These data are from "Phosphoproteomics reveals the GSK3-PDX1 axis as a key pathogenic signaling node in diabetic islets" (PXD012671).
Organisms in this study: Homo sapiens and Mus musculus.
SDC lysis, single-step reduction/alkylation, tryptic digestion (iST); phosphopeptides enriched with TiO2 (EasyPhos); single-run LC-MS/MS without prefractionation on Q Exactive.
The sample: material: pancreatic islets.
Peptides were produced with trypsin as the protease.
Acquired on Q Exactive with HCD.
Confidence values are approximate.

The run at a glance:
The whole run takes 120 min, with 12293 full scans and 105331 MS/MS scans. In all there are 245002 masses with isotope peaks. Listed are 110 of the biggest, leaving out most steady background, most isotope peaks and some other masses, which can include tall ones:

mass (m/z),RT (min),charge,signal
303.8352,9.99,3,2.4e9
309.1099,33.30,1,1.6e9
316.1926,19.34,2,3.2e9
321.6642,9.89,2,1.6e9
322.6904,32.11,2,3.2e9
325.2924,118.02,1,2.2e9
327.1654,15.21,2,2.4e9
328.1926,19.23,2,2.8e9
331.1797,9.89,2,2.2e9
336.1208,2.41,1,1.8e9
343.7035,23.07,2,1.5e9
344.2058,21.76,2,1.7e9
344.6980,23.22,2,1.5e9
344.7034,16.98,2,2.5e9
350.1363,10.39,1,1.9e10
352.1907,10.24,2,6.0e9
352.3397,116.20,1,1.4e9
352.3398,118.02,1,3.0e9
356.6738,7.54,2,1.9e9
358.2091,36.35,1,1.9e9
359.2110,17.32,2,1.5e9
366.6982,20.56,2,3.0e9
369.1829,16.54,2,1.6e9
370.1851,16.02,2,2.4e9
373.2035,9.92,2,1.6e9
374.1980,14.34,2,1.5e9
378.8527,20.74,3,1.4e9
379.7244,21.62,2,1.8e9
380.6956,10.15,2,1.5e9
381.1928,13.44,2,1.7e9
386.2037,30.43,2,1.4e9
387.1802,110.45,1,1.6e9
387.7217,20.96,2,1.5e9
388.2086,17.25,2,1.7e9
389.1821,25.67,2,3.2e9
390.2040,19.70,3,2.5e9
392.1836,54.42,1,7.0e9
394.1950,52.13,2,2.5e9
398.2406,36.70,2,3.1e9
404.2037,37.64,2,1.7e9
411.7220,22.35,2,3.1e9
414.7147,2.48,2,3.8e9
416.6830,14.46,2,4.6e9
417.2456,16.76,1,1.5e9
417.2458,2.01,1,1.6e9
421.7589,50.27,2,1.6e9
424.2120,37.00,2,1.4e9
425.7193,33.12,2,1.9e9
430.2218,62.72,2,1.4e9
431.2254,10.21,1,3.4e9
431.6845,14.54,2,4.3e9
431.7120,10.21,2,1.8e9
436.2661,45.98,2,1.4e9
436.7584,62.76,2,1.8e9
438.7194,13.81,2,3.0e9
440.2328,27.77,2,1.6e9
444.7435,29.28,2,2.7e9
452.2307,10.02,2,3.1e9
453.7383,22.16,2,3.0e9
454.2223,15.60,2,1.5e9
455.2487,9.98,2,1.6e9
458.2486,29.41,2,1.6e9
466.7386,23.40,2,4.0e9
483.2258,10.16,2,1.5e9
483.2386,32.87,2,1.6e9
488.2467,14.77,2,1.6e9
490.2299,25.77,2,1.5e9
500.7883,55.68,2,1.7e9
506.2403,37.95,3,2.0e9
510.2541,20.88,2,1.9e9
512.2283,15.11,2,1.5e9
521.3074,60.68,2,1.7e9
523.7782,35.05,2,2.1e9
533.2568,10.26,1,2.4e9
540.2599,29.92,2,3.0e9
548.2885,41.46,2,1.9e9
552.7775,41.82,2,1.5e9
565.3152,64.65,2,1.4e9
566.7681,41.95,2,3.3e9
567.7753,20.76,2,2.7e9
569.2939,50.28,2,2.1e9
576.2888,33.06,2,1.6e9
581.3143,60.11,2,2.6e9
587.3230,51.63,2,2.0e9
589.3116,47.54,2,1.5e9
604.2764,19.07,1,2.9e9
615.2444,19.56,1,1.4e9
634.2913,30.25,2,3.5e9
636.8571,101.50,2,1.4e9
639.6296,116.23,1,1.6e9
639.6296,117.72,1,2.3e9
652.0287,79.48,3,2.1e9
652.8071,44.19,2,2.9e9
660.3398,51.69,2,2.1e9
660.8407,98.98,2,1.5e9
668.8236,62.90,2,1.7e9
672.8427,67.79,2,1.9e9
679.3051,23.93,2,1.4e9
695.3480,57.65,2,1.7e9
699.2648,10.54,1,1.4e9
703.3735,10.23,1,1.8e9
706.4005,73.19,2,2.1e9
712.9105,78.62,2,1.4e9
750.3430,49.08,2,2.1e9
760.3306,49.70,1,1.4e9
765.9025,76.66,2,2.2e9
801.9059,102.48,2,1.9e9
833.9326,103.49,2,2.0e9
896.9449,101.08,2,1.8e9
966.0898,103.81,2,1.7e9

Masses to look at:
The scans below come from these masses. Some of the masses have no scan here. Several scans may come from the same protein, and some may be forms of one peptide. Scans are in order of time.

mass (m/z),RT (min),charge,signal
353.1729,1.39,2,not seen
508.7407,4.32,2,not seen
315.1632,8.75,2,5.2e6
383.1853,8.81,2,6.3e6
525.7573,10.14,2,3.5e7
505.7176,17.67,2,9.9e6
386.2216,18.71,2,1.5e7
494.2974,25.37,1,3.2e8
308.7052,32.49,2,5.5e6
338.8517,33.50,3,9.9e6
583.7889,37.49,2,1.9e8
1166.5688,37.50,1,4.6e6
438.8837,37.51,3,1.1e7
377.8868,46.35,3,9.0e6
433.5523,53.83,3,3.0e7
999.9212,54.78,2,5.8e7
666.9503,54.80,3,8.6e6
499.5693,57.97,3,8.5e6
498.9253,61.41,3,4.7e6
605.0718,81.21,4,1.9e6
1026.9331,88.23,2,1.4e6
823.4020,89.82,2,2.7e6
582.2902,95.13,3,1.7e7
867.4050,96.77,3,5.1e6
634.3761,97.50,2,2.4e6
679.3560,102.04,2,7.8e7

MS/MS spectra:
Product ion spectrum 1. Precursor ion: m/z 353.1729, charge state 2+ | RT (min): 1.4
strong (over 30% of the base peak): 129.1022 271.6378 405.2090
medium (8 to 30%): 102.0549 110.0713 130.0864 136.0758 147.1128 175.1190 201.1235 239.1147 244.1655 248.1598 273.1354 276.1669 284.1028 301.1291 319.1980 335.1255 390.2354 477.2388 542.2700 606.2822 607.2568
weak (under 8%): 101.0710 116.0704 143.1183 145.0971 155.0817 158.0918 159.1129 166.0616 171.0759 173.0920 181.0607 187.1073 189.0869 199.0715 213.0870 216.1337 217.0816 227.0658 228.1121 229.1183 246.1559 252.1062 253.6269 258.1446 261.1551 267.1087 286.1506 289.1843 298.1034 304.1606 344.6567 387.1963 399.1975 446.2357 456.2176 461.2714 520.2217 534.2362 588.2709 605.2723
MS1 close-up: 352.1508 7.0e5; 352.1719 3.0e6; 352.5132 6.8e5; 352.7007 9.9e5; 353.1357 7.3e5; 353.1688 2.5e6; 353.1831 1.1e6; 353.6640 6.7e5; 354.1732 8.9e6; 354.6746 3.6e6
Leading candidate: EDAAATK - 0.90
From: Kinectin (KTN1, Q86UP2)
Annotated peaks:
mz,ion
147.1128,y1
248.1598,y2
319.1980,y3
390.2354,y4
461.2714,y5
129.1022,y1-H2O
130.0864,y1-NH3
187.1073,y4-NH3++
227.0658,b2-H2O
298.1034,b3-H2O
102.0549,a1
217.0816,a2

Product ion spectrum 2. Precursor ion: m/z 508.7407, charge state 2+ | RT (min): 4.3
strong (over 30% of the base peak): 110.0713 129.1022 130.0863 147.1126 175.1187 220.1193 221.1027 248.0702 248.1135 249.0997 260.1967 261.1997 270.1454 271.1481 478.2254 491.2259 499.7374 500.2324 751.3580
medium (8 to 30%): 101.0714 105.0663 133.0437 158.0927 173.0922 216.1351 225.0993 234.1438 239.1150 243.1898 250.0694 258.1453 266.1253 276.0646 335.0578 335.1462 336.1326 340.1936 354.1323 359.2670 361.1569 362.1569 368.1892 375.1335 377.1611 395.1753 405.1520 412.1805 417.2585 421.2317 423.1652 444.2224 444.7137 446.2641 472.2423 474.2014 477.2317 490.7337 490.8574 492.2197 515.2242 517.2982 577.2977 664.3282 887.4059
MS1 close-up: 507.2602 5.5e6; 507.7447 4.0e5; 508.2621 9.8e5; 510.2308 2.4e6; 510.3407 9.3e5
Leading candidate: QHSSVSSER - 0.99
From: Interferon regulatory factor 9 (IRF9, Q00978)
Annotated peaks:
mz,ion
175.1187,y1
478.2254,y4
577.2977,y5
664.3282,y6
751.3580,y7
444.7137,y8++
266.1253,b2
158.0927,y1-NH3
248.1135,b2-H2O
249.0997,b2-NH3
335.1462,b3-H2O
336.1326,b3-NH3
423.1652,b4-NH3
101.0714,a1
499.7374,precursor-H2O++
500.2324,precursor-NH3++
110.0713,H immonium

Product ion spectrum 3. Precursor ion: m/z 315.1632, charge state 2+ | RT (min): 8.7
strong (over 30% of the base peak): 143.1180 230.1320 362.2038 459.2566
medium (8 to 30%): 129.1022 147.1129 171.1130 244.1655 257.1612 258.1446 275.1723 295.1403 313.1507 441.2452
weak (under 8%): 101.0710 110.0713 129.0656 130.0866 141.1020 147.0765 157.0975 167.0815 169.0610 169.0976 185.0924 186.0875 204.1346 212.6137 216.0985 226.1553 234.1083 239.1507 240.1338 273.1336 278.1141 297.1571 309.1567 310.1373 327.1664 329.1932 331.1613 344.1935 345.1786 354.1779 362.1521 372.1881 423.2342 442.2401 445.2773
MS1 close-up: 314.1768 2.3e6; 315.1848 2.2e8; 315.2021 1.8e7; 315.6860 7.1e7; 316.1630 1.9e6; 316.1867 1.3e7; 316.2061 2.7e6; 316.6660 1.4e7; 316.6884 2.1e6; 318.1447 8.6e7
Leading candidate: unknown

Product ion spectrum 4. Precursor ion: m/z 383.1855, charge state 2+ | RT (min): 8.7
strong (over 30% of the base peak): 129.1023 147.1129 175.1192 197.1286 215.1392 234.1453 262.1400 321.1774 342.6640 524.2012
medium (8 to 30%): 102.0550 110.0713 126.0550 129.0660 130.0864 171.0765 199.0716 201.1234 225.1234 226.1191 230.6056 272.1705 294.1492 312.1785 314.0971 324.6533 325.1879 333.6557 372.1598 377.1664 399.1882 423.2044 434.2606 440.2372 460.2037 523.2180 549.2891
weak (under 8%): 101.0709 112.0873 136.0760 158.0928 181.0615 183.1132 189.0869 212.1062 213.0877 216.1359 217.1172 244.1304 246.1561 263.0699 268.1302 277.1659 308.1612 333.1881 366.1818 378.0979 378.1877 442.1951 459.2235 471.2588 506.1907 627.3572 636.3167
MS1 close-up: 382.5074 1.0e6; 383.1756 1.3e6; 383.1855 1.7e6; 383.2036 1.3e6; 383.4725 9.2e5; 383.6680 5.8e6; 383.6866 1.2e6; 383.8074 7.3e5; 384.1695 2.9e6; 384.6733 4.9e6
Leading candidate: ESDLSSK - 0.99
From: Kinectin (KTN1, Q86UP2)
Annotated peaks:
mz,ion
147.1129,y1
234.1453,y2
321.1774,y3
434.2606,y4
549.2891,y5
636.3167,y6
129.1023,y1-H2O
130.0864,y1-NH3
216.1359,y2-H2O
217.1172,y2-NH3
199.0716,b2-H2O
314.0971,b3-H2O
102.0550,a1
189.0869,a2

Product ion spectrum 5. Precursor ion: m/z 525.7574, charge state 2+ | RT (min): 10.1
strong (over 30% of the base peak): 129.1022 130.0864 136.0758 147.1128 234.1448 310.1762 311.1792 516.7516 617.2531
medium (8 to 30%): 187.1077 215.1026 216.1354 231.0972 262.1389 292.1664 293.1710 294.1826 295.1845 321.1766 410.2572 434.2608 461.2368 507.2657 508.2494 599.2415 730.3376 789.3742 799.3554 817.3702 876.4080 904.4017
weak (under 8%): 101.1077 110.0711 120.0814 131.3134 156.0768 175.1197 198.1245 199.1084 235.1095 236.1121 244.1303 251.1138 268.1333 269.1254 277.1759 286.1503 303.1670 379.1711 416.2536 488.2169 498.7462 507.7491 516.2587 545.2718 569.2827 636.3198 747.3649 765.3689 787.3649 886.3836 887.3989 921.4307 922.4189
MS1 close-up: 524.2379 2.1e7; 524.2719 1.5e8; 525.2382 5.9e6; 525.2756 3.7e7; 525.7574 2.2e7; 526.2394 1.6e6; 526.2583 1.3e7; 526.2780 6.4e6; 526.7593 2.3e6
Against scan 4, the neutral mass is about 285.14 Da heavier. Recurring here: that scan's y1, y2, y3, y4 and y6.
Leading candidate: ERESDLSSK - 0.99
From: Kinectin (KTN1, Q86UP2)
Annotated peaks:
mz,ion
147.1128,y1
234.1448,y2
321.1766,y3
434.2608,y4
636.3198,y6
765.3689,y7
461.2368,y8++
286.1503,b2
617.2531,b5
730.3376,b6
817.3702,b7
904.4017,b8
129.1022,y1-H2O
130.0864,y1-NH3
216.1354,y2-H2O
303.1670,y3-H2O
416.2536,y4-H2O
269.1254,b2-NH3
599.2415,b5-H2O
799.3554,b7-H2O
886.3836,b8-H2O
789.3742,a7
876.4080,a8
516.7516,precursor-H2O++
101.1077,K immonium

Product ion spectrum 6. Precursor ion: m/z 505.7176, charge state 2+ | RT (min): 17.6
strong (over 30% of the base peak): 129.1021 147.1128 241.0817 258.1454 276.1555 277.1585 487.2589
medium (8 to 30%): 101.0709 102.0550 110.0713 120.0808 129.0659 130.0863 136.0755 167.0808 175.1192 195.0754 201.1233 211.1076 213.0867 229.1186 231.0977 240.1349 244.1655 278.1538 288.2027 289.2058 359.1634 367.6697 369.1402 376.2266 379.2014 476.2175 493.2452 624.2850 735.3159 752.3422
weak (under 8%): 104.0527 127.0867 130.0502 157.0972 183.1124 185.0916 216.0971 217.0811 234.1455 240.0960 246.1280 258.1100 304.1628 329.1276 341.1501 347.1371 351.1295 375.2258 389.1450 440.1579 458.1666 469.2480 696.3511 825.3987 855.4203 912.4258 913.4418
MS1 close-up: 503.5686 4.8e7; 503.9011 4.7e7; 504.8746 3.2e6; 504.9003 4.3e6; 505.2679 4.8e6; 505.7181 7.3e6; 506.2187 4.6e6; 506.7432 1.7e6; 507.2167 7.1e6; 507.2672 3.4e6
Leading candidate: EEQMNTMK - 0.99
From: Kinectin (KTN1, Q86UP2)
Annotated peaks:
mz,ion
147.1128,y1
278.1538,y2
379.2014,y3
493.2452,y4
624.2850,y5
752.3422,y6
129.1021,y1-H2O
130.0863,y1-NH3
476.2175,y4-NH3
735.3159,y6-NH3
367.6697,y6-H2O++
241.0817,b2-H2O
369.1402,b3-H2O
102.0550,a1
231.0977,a2
329.1276,int(MNT-H2O)
347.1371,int(MNT)
101.0709,Q immonium
104.0527,M immonium

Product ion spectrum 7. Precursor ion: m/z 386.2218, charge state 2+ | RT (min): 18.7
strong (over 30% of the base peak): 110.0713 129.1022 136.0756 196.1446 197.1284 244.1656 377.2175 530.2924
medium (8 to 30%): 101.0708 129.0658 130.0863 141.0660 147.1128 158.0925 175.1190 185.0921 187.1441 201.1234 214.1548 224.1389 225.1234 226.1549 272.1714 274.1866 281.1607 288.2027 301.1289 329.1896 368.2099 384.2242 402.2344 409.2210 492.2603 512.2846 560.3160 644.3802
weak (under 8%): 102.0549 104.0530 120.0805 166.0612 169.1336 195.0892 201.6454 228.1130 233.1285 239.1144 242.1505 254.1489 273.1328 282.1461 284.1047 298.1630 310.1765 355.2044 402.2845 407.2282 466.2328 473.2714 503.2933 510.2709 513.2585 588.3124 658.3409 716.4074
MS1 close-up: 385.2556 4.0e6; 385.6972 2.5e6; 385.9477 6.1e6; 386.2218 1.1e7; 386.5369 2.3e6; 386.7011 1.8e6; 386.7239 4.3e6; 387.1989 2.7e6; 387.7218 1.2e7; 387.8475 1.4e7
Leading candidate: QLGAGTPK - 0.99
From: SEC14-like protein 2 (SEC14L2, O76054)
Annotated peaks:
mz,ion
147.1128,y1
244.1656,y2
402.2344,y4
473.2714,y5
530.2924,y6
242.1505,b2
129.1022,y1-H2O
130.0863,y1-NH3
226.1549,y2-H2O
384.2242,y4-H2O
512.2846,y6-H2O
224.1389,b2-H2O
225.1234,b2-NH3
281.1607,b3-H2O
282.1461,b3-NH3
409.2210,b5-H2O
510.2709,b6-H2O
101.0708,a1
214.1548,a2
377.2175,precursor-H2O++
129.0658,int(GA)

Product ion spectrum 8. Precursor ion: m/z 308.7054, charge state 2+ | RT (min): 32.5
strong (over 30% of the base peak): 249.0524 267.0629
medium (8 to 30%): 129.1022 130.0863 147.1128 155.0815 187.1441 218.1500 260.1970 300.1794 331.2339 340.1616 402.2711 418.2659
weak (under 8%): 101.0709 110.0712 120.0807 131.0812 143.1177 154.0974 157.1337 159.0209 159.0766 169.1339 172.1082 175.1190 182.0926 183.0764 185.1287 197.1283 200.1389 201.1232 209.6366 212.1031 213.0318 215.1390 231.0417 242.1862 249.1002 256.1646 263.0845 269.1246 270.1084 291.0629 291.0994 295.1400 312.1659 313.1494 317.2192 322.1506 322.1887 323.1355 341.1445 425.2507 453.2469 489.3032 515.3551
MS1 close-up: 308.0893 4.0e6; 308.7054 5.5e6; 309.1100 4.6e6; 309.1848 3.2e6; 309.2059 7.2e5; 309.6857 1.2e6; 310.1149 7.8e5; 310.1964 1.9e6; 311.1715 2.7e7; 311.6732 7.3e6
Leading candidate: none found

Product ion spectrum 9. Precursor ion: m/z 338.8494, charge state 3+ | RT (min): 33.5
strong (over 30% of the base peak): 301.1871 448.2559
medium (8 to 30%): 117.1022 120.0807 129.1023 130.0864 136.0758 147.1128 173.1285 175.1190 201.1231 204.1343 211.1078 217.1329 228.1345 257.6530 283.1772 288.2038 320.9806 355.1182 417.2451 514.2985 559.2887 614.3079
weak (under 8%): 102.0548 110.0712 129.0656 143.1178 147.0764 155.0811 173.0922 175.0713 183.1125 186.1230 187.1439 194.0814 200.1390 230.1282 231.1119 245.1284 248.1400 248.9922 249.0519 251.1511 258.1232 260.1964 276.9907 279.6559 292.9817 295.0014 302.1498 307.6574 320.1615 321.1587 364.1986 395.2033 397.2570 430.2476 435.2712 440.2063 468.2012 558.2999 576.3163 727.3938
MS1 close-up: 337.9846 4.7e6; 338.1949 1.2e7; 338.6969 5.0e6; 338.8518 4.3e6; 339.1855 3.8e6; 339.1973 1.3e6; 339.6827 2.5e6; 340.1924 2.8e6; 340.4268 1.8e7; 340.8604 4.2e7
Leading candidate: LSSLGC[+57.0215]HLK - 0.90
From: Arginase-2, mitochondrial (ARG2, P78540)
Annotated peaks:
mz,ion
147.1128,y1
260.1964,y2
397.2570,y3
614.3079,y5
307.6574,y5++
727.3938,y6
364.1986,y6++
201.1231,b2
129.1023,y1-H2O
130.0864,y1-NH3
183.1125,b2-H2O
173.1285,a2
110.0712,H immonium

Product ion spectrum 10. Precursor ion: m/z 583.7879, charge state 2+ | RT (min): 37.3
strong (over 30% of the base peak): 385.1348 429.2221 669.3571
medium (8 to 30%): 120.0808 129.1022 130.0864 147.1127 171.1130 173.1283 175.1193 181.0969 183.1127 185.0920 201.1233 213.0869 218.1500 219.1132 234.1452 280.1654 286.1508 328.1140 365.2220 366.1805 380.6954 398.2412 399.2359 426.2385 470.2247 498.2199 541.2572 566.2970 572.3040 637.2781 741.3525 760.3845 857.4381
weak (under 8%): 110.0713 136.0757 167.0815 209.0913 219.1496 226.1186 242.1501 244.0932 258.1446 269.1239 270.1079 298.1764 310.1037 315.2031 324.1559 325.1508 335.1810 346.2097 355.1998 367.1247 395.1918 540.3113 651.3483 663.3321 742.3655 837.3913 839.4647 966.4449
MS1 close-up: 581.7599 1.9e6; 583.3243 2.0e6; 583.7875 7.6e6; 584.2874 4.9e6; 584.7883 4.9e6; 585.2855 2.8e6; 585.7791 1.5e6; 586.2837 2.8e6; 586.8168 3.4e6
Leading candidate: [-17.0265]-QPTPPSEAAASK - 0.99
From: Kinectin (KTN1, Q86UP2)
Annotated peaks:
mz,ion
147.1127,y1
234.1452,y2
663.3321,y7
760.3845,y8
380.6954,y8++
857.4381,y9
429.2221,y9++
209.0913,b2
129.1022,y1-H2O
130.0864,y1-NH3
181.0969,a2

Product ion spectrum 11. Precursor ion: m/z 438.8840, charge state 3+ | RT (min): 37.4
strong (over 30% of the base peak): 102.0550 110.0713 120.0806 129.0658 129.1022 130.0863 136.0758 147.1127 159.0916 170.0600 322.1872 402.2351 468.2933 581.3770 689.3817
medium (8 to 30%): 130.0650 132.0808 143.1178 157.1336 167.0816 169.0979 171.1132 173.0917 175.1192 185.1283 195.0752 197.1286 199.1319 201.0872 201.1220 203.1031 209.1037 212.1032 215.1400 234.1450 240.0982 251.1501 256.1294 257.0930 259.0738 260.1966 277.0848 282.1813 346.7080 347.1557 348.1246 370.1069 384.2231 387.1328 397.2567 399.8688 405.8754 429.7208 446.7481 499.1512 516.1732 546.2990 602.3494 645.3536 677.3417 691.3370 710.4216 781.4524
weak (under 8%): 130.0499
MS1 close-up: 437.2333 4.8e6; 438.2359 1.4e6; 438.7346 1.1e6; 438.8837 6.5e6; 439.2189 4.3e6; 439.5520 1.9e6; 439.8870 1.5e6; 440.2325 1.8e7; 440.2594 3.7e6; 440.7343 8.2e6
Leading candidate: EQM[+15.9949]EAEIAHLK - 0.99
From: Kinectin (KTN1, Q86UP2)
Annotated peaks:
mz,ion
147.1127,y1
260.1966,y2
397.2567,y3
199.1319,y3++
468.2933,y4
581.3770,y5
710.4216,y6
781.4524,y7
129.1022,y1-H2O
130.0863,y1-NH3
346.7080,y6-H2O++
446.7481,y8-H2O++
240.0982,b2-H2O
387.1328,b3-H2O
516.1732,b4-H2O
102.0550,a1
322.1872,int(IAH)
348.1246,int(M[+15.9949]EA)
110.0713,H immonium

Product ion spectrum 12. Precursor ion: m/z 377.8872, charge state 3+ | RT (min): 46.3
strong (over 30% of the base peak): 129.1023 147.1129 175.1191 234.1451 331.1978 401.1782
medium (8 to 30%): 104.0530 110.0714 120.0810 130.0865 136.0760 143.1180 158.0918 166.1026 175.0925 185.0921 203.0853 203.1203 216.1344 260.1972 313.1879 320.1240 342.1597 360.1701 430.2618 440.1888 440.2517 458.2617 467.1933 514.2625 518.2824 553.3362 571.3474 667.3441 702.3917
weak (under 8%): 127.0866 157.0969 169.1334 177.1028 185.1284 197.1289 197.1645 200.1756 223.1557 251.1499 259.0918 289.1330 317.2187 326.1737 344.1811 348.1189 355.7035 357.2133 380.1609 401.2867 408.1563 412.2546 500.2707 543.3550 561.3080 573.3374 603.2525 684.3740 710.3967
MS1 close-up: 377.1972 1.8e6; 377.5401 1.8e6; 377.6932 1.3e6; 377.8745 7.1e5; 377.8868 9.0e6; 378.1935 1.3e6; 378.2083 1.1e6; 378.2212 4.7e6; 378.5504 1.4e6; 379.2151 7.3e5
Leading candidate: KVETLMVPSK - 0.99
From: Kinectin (KTN1, Q86UP2)
Annotated peaks:
mz,ion
147.1129,y1
234.1451,y2
331.1978,y3
166.1026,y3++
430.2618,y4
561.3080,y5
357.2133,b3
458.2617,b4
571.3474,b5
702.3917,b6
129.1023,y1-H2O
130.0865,y1-NH3
216.1344,y2-H2O
313.1879,y3-H2O
157.0969,y3-H2O++
412.2546,y4-H2O
440.2517,b4-H2O
553.3362,b5-H2O
684.3740,b6-H2O
200.1756,a2
169.1334,int(VP-CO)
185.0921,int(PS)
197.1289,int(VP)
326.1737,int(ETL-H2O)
344.1811,int(ETL)
104.0530,M immonium

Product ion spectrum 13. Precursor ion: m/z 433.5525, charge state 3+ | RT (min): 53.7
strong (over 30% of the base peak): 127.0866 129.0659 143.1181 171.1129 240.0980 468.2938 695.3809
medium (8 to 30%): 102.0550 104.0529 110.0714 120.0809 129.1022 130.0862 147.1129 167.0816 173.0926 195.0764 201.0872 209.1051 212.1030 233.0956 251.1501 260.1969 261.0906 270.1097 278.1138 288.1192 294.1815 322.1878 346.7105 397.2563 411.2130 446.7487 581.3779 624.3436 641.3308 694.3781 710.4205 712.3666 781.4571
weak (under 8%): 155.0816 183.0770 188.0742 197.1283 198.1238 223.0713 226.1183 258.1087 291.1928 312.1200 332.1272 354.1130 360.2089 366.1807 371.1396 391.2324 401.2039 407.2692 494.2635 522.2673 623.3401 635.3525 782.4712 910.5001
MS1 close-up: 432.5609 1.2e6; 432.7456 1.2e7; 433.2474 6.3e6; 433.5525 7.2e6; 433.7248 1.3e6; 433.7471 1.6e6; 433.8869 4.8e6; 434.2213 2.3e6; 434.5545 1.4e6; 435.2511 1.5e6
Compared with scan 11, the neutral mass is about 15.99 Da lighter. The peaks in common include that scan's y1, y2, y3, y4, y5, y6 and y7.
Leading candidate: EQMEAEIAHLK - 0.99
From: Kinectin (KTN1, Q86UP2)
Annotated peaks:
mz,ion
147.1129,y1
260.1969,y2
397.2563,y3
468.2938,y4
581.3779,y5
291.1928,y5++
710.4205,y6
781.4571,y7
391.2324,y7++
910.5001,y8
258.1087,b2
129.1022,y1-H2O
130.0862,y1-NH3
346.7105,y6-H2O++
446.7487,y8-H2O++
240.0980,b2-H2O
371.1396,b3-H2O
102.0550,a1
322.1878,int(IAH)
332.1272,int(MEA)
104.0529,M immonium
110.0714,H immonium

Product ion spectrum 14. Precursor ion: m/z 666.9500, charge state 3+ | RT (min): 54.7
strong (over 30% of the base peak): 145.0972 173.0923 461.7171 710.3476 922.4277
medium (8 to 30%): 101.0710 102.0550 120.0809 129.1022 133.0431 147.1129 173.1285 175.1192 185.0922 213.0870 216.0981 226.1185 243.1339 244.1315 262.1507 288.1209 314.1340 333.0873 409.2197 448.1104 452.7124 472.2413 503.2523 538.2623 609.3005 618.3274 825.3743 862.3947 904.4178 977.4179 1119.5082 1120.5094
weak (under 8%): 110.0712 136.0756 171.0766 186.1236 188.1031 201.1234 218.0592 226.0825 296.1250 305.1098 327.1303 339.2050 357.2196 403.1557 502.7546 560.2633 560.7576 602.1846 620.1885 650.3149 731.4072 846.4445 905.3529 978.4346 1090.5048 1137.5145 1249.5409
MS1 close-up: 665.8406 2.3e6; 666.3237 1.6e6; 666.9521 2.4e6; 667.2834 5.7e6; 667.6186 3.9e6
Leading candidate: TADDGC[+57.0215]LENTPDTAEFSR - 0.99
From: Neuroendocrine protein 7B2 (SCG5, P05408)
Annotated peaks:
mz,ion
175.1192,y1
262.1507,y2
409.2197,y3
538.2623,y4
609.3005,y5
710.3476,y6
825.3743,y7
922.4277,y8
461.7171,y8++
1137.5145,y10
173.0923,b2
288.1209,b3
904.4178,y8-H2O
452.7124,y8-H2O++
1119.5082,y10-H2O
1249.5409,y11-NH3
602.1846,b6-H2O
145.0972,a2
185.0922,int(PD-CO)
188.1031,int(NT-CO)
213.0870,int(PD)
216.0981,int(NT)
218.0592,int(GC[+57.0215])
243.1339,int(LE)
296.1250,int(TPD-H2O)
314.1340,int(TPD)
333.0873,int(DGC[+57.0215])
448.1104,int(DDGC[+57.0215])
102.0550,E immonium
120.0809,F immonium
133.0431,C(cam) immonium
1120.5094,y10-H2O 13C

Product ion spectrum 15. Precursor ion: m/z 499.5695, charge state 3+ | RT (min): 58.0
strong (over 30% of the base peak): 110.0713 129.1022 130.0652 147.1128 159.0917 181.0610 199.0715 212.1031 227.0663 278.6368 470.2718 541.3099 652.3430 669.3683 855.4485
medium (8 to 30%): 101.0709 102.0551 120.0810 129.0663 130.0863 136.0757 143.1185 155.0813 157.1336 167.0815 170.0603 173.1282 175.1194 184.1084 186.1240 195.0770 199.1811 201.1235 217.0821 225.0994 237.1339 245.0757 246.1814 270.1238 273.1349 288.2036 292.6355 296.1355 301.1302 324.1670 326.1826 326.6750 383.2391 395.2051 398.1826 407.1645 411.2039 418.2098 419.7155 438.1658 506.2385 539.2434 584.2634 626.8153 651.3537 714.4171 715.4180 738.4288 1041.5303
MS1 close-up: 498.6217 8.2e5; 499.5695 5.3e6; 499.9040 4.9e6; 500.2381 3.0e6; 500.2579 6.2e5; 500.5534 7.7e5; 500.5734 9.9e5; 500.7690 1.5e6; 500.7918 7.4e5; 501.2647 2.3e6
Leading candidate: EDPNWWQASHVK - 0.99
From: Protein PALS2 (PALS2, Q9NZW5)
Annotated peaks:
mz,ion
147.1128,y1
246.1814,y2
383.2391,y3
470.2718,y4
541.3099,y5
669.3683,y6
855.4485,y7
1041.5303,y8
626.8153,y10++
418.2098,y10+++
245.0757,b2
129.1022,y1-H2O
130.0863,y1-NH3
651.3537,y6-H2O
652.3430,y6-NH3
326.1826,y6-H2O++
326.6750,y6-NH3++
419.7155,y7-NH3++
227.0663,b2-H2O
438.1658,b4-H2O
102.0551,a1
217.0821,a2
184.1084,int(PN-CO)
212.1031,int(PN)
225.0994,int(SH)
237.1339,int(HV)
273.1349,int(NW-CO)
296.1355,int(ASH)
301.1302,int(NW)
324.1670,int(SHV)
395.2051,int(ASHV)
398.1826,int(PNW)
584.2634,int(PNWW)
101.0709,Q immonium
110.0713,H immonium
159.0917,W immonium

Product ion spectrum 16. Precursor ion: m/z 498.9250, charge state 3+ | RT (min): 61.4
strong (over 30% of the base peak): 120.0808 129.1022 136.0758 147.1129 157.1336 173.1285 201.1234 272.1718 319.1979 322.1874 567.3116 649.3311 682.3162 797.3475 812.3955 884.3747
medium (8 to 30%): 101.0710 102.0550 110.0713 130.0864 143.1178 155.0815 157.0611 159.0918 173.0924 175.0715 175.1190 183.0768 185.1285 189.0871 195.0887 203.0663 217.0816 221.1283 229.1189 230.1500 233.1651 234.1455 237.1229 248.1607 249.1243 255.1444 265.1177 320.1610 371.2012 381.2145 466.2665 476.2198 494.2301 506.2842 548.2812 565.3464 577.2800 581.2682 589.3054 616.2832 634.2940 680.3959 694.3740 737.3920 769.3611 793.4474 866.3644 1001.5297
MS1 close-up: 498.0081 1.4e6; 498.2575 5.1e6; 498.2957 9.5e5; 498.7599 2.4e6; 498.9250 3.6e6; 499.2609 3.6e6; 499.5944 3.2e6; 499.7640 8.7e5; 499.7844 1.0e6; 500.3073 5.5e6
Leading candidate: EAVGHTGYLTFATK - 0.99
From: tRNA (adenine(58)-N(1))-methyltransferase catalytic subunit TRMT61A (TRMT61A, Q96FX7)
Annotated peaks:
mz,ion
147.1129,y1
248.1607,y2
319.1979,y3
466.2665,y4
567.3116,y5
680.3959,y6
1001.5297,y9
129.1022,y1-H2O
130.0864,y1-NH3
230.1500,y2-H2O
589.3054,y11-H2O++
183.0768,b2-H2O
634.2940,b7-H2O
102.0550,a1
173.0924,a2
320.1610,int(TFA)
110.0713,H immonium
120.0808,F immonium
136.0758,Y immonium

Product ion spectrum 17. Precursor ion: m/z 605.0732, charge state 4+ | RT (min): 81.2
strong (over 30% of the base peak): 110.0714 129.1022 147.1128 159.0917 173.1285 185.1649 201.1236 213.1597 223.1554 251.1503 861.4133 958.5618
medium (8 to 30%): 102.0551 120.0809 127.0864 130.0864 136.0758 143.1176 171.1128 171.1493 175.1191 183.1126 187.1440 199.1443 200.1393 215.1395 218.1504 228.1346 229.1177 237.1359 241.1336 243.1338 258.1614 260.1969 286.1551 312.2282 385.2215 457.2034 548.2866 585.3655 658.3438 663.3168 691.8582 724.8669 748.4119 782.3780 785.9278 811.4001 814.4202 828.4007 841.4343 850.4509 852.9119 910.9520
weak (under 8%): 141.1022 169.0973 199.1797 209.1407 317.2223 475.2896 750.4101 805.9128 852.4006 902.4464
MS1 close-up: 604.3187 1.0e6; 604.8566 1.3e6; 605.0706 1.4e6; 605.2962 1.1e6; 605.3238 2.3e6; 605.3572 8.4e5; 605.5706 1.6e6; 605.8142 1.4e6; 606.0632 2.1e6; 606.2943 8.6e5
Leading candidate: IVVVWVGTN[+0.9840]NHGHTAEQVTGGIK - 0.65 / IVVVWVGTNN[+0.9840]HGHTAEQVTGGIK - 0.10 / IVVVWVGTNNHGHTAEQ[+0.9840]VTGGIK - 0.10
From: Platelet-activating factor acetylhydrolase IB subunit alpha1 (PAFAH1B3, Q15102)
Annotated peaks, taking the likeliest candidate:
mz,ion
147.1128,y1
260.1969,y2
317.2223,y3
475.2896,y5
724.8669,y14++
782.3780,y15++
861.4133,y17++
910.9520,y18++
213.1597,b2
312.2282,b3
129.1022,y1-H2O
130.0864,y1-NH3
852.4006,y17-H2O++
185.1649,a2
228.1346,int(GGI)
385.2215,int(VVW)
102.0551,E immonium
110.0714,H immonium
159.0917,W immonium

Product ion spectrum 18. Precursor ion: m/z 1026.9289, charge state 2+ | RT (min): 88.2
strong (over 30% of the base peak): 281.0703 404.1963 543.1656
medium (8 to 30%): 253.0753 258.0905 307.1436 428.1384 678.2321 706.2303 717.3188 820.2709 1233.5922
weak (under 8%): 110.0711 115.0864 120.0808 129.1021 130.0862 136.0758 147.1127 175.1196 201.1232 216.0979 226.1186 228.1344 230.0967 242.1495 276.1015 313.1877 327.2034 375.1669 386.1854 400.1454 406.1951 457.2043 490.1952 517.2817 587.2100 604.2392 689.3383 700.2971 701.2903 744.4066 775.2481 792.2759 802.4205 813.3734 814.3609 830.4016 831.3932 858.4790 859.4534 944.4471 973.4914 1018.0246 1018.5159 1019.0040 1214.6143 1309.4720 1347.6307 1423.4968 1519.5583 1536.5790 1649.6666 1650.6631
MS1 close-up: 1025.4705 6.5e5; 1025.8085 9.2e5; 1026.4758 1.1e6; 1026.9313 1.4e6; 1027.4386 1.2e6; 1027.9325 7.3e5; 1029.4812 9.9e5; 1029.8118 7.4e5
Leading candidate: C[+39.9949]HFDYNPYNDNLIPC[+57.0215]K - 0.75
From: Protein PALS2 (PALS2, Q9NZW5), if the peptide is right
Annotated peaks:
mz,ion
147.1127,y1
307.1436,y2
404.1963,y3
517.2817,y4
744.4066,y6
1233.5922,y10
1347.6307,y11
813.3734,y13++
281.0703,b2
428.1384,b3
543.1656,b4
706.2303,b5
820.2709,b6
1423.4968,b11
1536.5790,b12
1649.6666,b13
129.1021,y1-H2O
130.0862,y1-NH3
386.1854,y3-H2O
1519.5583,b12-NH3
253.0753,a2
400.1454,a3
678.2321,a5
792.2759,a6
228.1344,int(NL)
230.0967,int(PC[+57.0215]-CO)
258.0905,int(PC[+57.0215])
375.1669,int(YNP)
457.2043,int(NDNL)
490.1952,int(DYNP)
604.2392,int(PYNDN)
717.3188,int(PYNDNL)
110.0711,H immonium
120.0808,F immonium
136.0758,Y immonium
1650.6631,b13 13C

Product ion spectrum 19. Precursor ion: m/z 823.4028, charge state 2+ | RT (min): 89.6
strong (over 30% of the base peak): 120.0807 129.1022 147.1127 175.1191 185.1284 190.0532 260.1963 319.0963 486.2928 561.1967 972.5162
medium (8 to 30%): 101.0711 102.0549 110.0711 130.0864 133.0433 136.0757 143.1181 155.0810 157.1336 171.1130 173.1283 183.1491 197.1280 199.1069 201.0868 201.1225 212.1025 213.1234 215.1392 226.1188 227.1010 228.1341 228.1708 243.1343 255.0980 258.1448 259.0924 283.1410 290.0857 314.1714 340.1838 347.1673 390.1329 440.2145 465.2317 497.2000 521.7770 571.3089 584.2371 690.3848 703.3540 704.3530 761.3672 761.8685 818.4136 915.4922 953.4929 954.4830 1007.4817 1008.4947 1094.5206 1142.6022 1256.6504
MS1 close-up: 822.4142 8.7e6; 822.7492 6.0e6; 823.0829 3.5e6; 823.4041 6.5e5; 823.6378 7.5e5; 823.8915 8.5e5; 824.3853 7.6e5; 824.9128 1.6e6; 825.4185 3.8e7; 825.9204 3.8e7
Leading candidate: [+42.0106]-M[+15.9949]EANGLGPQGFPELK - 0.99
From: Uroporphyrinogen decarboxylase (UROD, P06132)
Annotated peaks:
mz,ion
147.1127,y1
260.1963,y2
486.2928,y4
690.3848,y6
915.4922,y8
972.5162,y9
1256.6504,y12
190.0532,b1
319.0963,b2
390.1329,b3
561.1967,b5
129.1022,y1-H2O
130.0864,y1-NH3
255.0980,b2-CH4SO
497.2000,b5-CH4SO
143.1181,int(GL-CO)
155.0810,int(GP)
171.1130,int(GL)
199.1069,int(PE-CO)
201.0868,int(EA)
215.1392,int(EL-CO)
226.1188,int(PQ)
227.1010,int(PE)
228.1341,int(GLG)
243.1343,int(EL)
283.1410,int(GPQ)
340.1838,int(PEL)
101.0711,Q immonium
102.0549,E immonium
120.0807,F immonium

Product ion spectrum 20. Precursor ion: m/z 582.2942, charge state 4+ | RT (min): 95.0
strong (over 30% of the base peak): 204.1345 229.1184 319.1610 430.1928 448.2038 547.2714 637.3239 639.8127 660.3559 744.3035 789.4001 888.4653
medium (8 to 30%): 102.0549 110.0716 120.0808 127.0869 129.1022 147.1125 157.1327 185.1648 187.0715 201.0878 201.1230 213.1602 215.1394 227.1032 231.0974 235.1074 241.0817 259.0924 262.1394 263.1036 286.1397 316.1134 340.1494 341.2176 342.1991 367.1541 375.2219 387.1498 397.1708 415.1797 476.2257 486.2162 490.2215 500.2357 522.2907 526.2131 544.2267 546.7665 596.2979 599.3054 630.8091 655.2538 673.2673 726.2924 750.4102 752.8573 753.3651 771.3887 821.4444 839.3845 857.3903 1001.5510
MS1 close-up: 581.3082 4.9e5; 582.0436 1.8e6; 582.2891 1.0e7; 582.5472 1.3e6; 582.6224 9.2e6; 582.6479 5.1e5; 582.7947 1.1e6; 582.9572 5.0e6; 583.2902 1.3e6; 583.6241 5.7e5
Leading candidate: unassigned

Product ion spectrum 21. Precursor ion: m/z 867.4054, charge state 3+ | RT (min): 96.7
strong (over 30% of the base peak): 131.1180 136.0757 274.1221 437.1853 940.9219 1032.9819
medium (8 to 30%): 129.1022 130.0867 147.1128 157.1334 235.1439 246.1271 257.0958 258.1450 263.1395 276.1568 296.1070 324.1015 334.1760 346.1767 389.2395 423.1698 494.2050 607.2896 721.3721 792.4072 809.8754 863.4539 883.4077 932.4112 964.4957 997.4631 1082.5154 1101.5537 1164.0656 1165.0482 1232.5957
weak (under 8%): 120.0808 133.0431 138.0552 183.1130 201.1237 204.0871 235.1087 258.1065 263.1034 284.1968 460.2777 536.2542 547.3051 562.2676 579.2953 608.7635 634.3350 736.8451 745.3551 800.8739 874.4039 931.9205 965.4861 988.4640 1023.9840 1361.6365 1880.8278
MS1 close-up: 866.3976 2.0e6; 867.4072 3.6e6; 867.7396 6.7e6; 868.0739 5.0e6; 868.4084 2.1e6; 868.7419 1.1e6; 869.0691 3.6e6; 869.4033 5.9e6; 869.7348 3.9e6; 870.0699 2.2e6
Leading candidate: unassigned

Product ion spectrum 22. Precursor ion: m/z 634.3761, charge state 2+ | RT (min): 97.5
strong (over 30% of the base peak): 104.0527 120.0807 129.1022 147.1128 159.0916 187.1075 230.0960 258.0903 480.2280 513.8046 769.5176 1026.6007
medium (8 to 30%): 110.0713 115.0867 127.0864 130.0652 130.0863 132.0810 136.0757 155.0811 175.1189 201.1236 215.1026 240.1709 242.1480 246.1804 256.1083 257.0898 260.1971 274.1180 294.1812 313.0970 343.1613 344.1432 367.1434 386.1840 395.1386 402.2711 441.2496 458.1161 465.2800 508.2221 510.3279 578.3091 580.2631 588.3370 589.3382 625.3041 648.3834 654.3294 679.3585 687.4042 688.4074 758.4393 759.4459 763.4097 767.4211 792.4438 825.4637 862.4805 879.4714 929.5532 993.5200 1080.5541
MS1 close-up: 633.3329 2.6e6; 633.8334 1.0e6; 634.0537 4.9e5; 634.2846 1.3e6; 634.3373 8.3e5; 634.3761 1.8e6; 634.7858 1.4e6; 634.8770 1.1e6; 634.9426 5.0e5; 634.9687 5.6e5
Leading candidate: AGIPC[+57.0215]PTVVLLK - 0.90
From: Serine/threonine-protein kinase RIO3 (RIOK3, O14730)
Annotated peaks:
mz,ion
147.1128,y1
260.1971,y2
769.5176,y7
929.5532,y8
465.2800,y8++
1026.6007,y9
513.8046,y9++
242.1480,b3
129.1022,y1-H2O
130.0863,y1-NH3
510.3279,int(PTVVL)
654.3294,int(PC[+57.0215]PTVV)

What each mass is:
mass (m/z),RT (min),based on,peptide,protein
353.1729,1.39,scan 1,EDAAATK,KTN1
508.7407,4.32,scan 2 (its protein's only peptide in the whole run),QHSSVSSER,IRF9 (rests on one peptide)
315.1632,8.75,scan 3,unlabelled,-
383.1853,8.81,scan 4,ESDLSSK,KTN1
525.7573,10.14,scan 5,ERESDLSSK,KTN1
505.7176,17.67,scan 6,EEQMNTMK,KTN1
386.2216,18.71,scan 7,QLGAGTPK,SEC14L2
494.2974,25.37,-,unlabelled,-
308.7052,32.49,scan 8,unlabelled,-
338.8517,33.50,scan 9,LSSLGC[+57.0215]HLK,ARG2
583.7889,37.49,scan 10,[-17.0265]-QPTPPSEAAASK,KTN1
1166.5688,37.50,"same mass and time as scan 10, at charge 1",[-17.0265]-QPTPPSEAAASK,KTN1
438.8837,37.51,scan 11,EQM[+15.9949]EAEIAHLK,KTN1
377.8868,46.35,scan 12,KVETLMVPSK,KTN1
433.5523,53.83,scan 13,EQMEAEIAHLK,KTN1
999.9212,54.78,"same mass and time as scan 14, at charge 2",TADDGC[+57.0215]LENTPDTAEFSR,SCG5
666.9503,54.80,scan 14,TADDGC[+57.0215]LENTPDTAEFSR,SCG5
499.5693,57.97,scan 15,EDPNWWQASHVK,PALS2
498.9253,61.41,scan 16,EAVGHTGYLTFATK,TRMT61A
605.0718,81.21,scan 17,IVVVWVGTN[+0.9840]NHGHTAEQVTGGIK (site uncertain),PAFAH1B3
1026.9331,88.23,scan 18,C[+39.9949]HFDYNPYNDNLIPC[+57.0215]K (uncertain),"PALS2, if the peptide is right"
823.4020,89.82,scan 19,[+42.0106]-M[+15.9949]EANGLGPQGFPELK,UROD
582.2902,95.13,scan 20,unlabelled,-
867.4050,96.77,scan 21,unlabelled,-
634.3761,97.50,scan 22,AGIPC[+57.0215]PTVVLLK,RIOK3
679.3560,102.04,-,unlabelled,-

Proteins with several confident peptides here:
- Scans 1, 4, 5, 6, 10, 11, 12 and 13: 7 peptides of Kinectin (KTN1, Q86UP2). These scans cover residues 151-162, 180-189, 346-352, 413-423, 873-880 and 951-959 of its 1357 residues.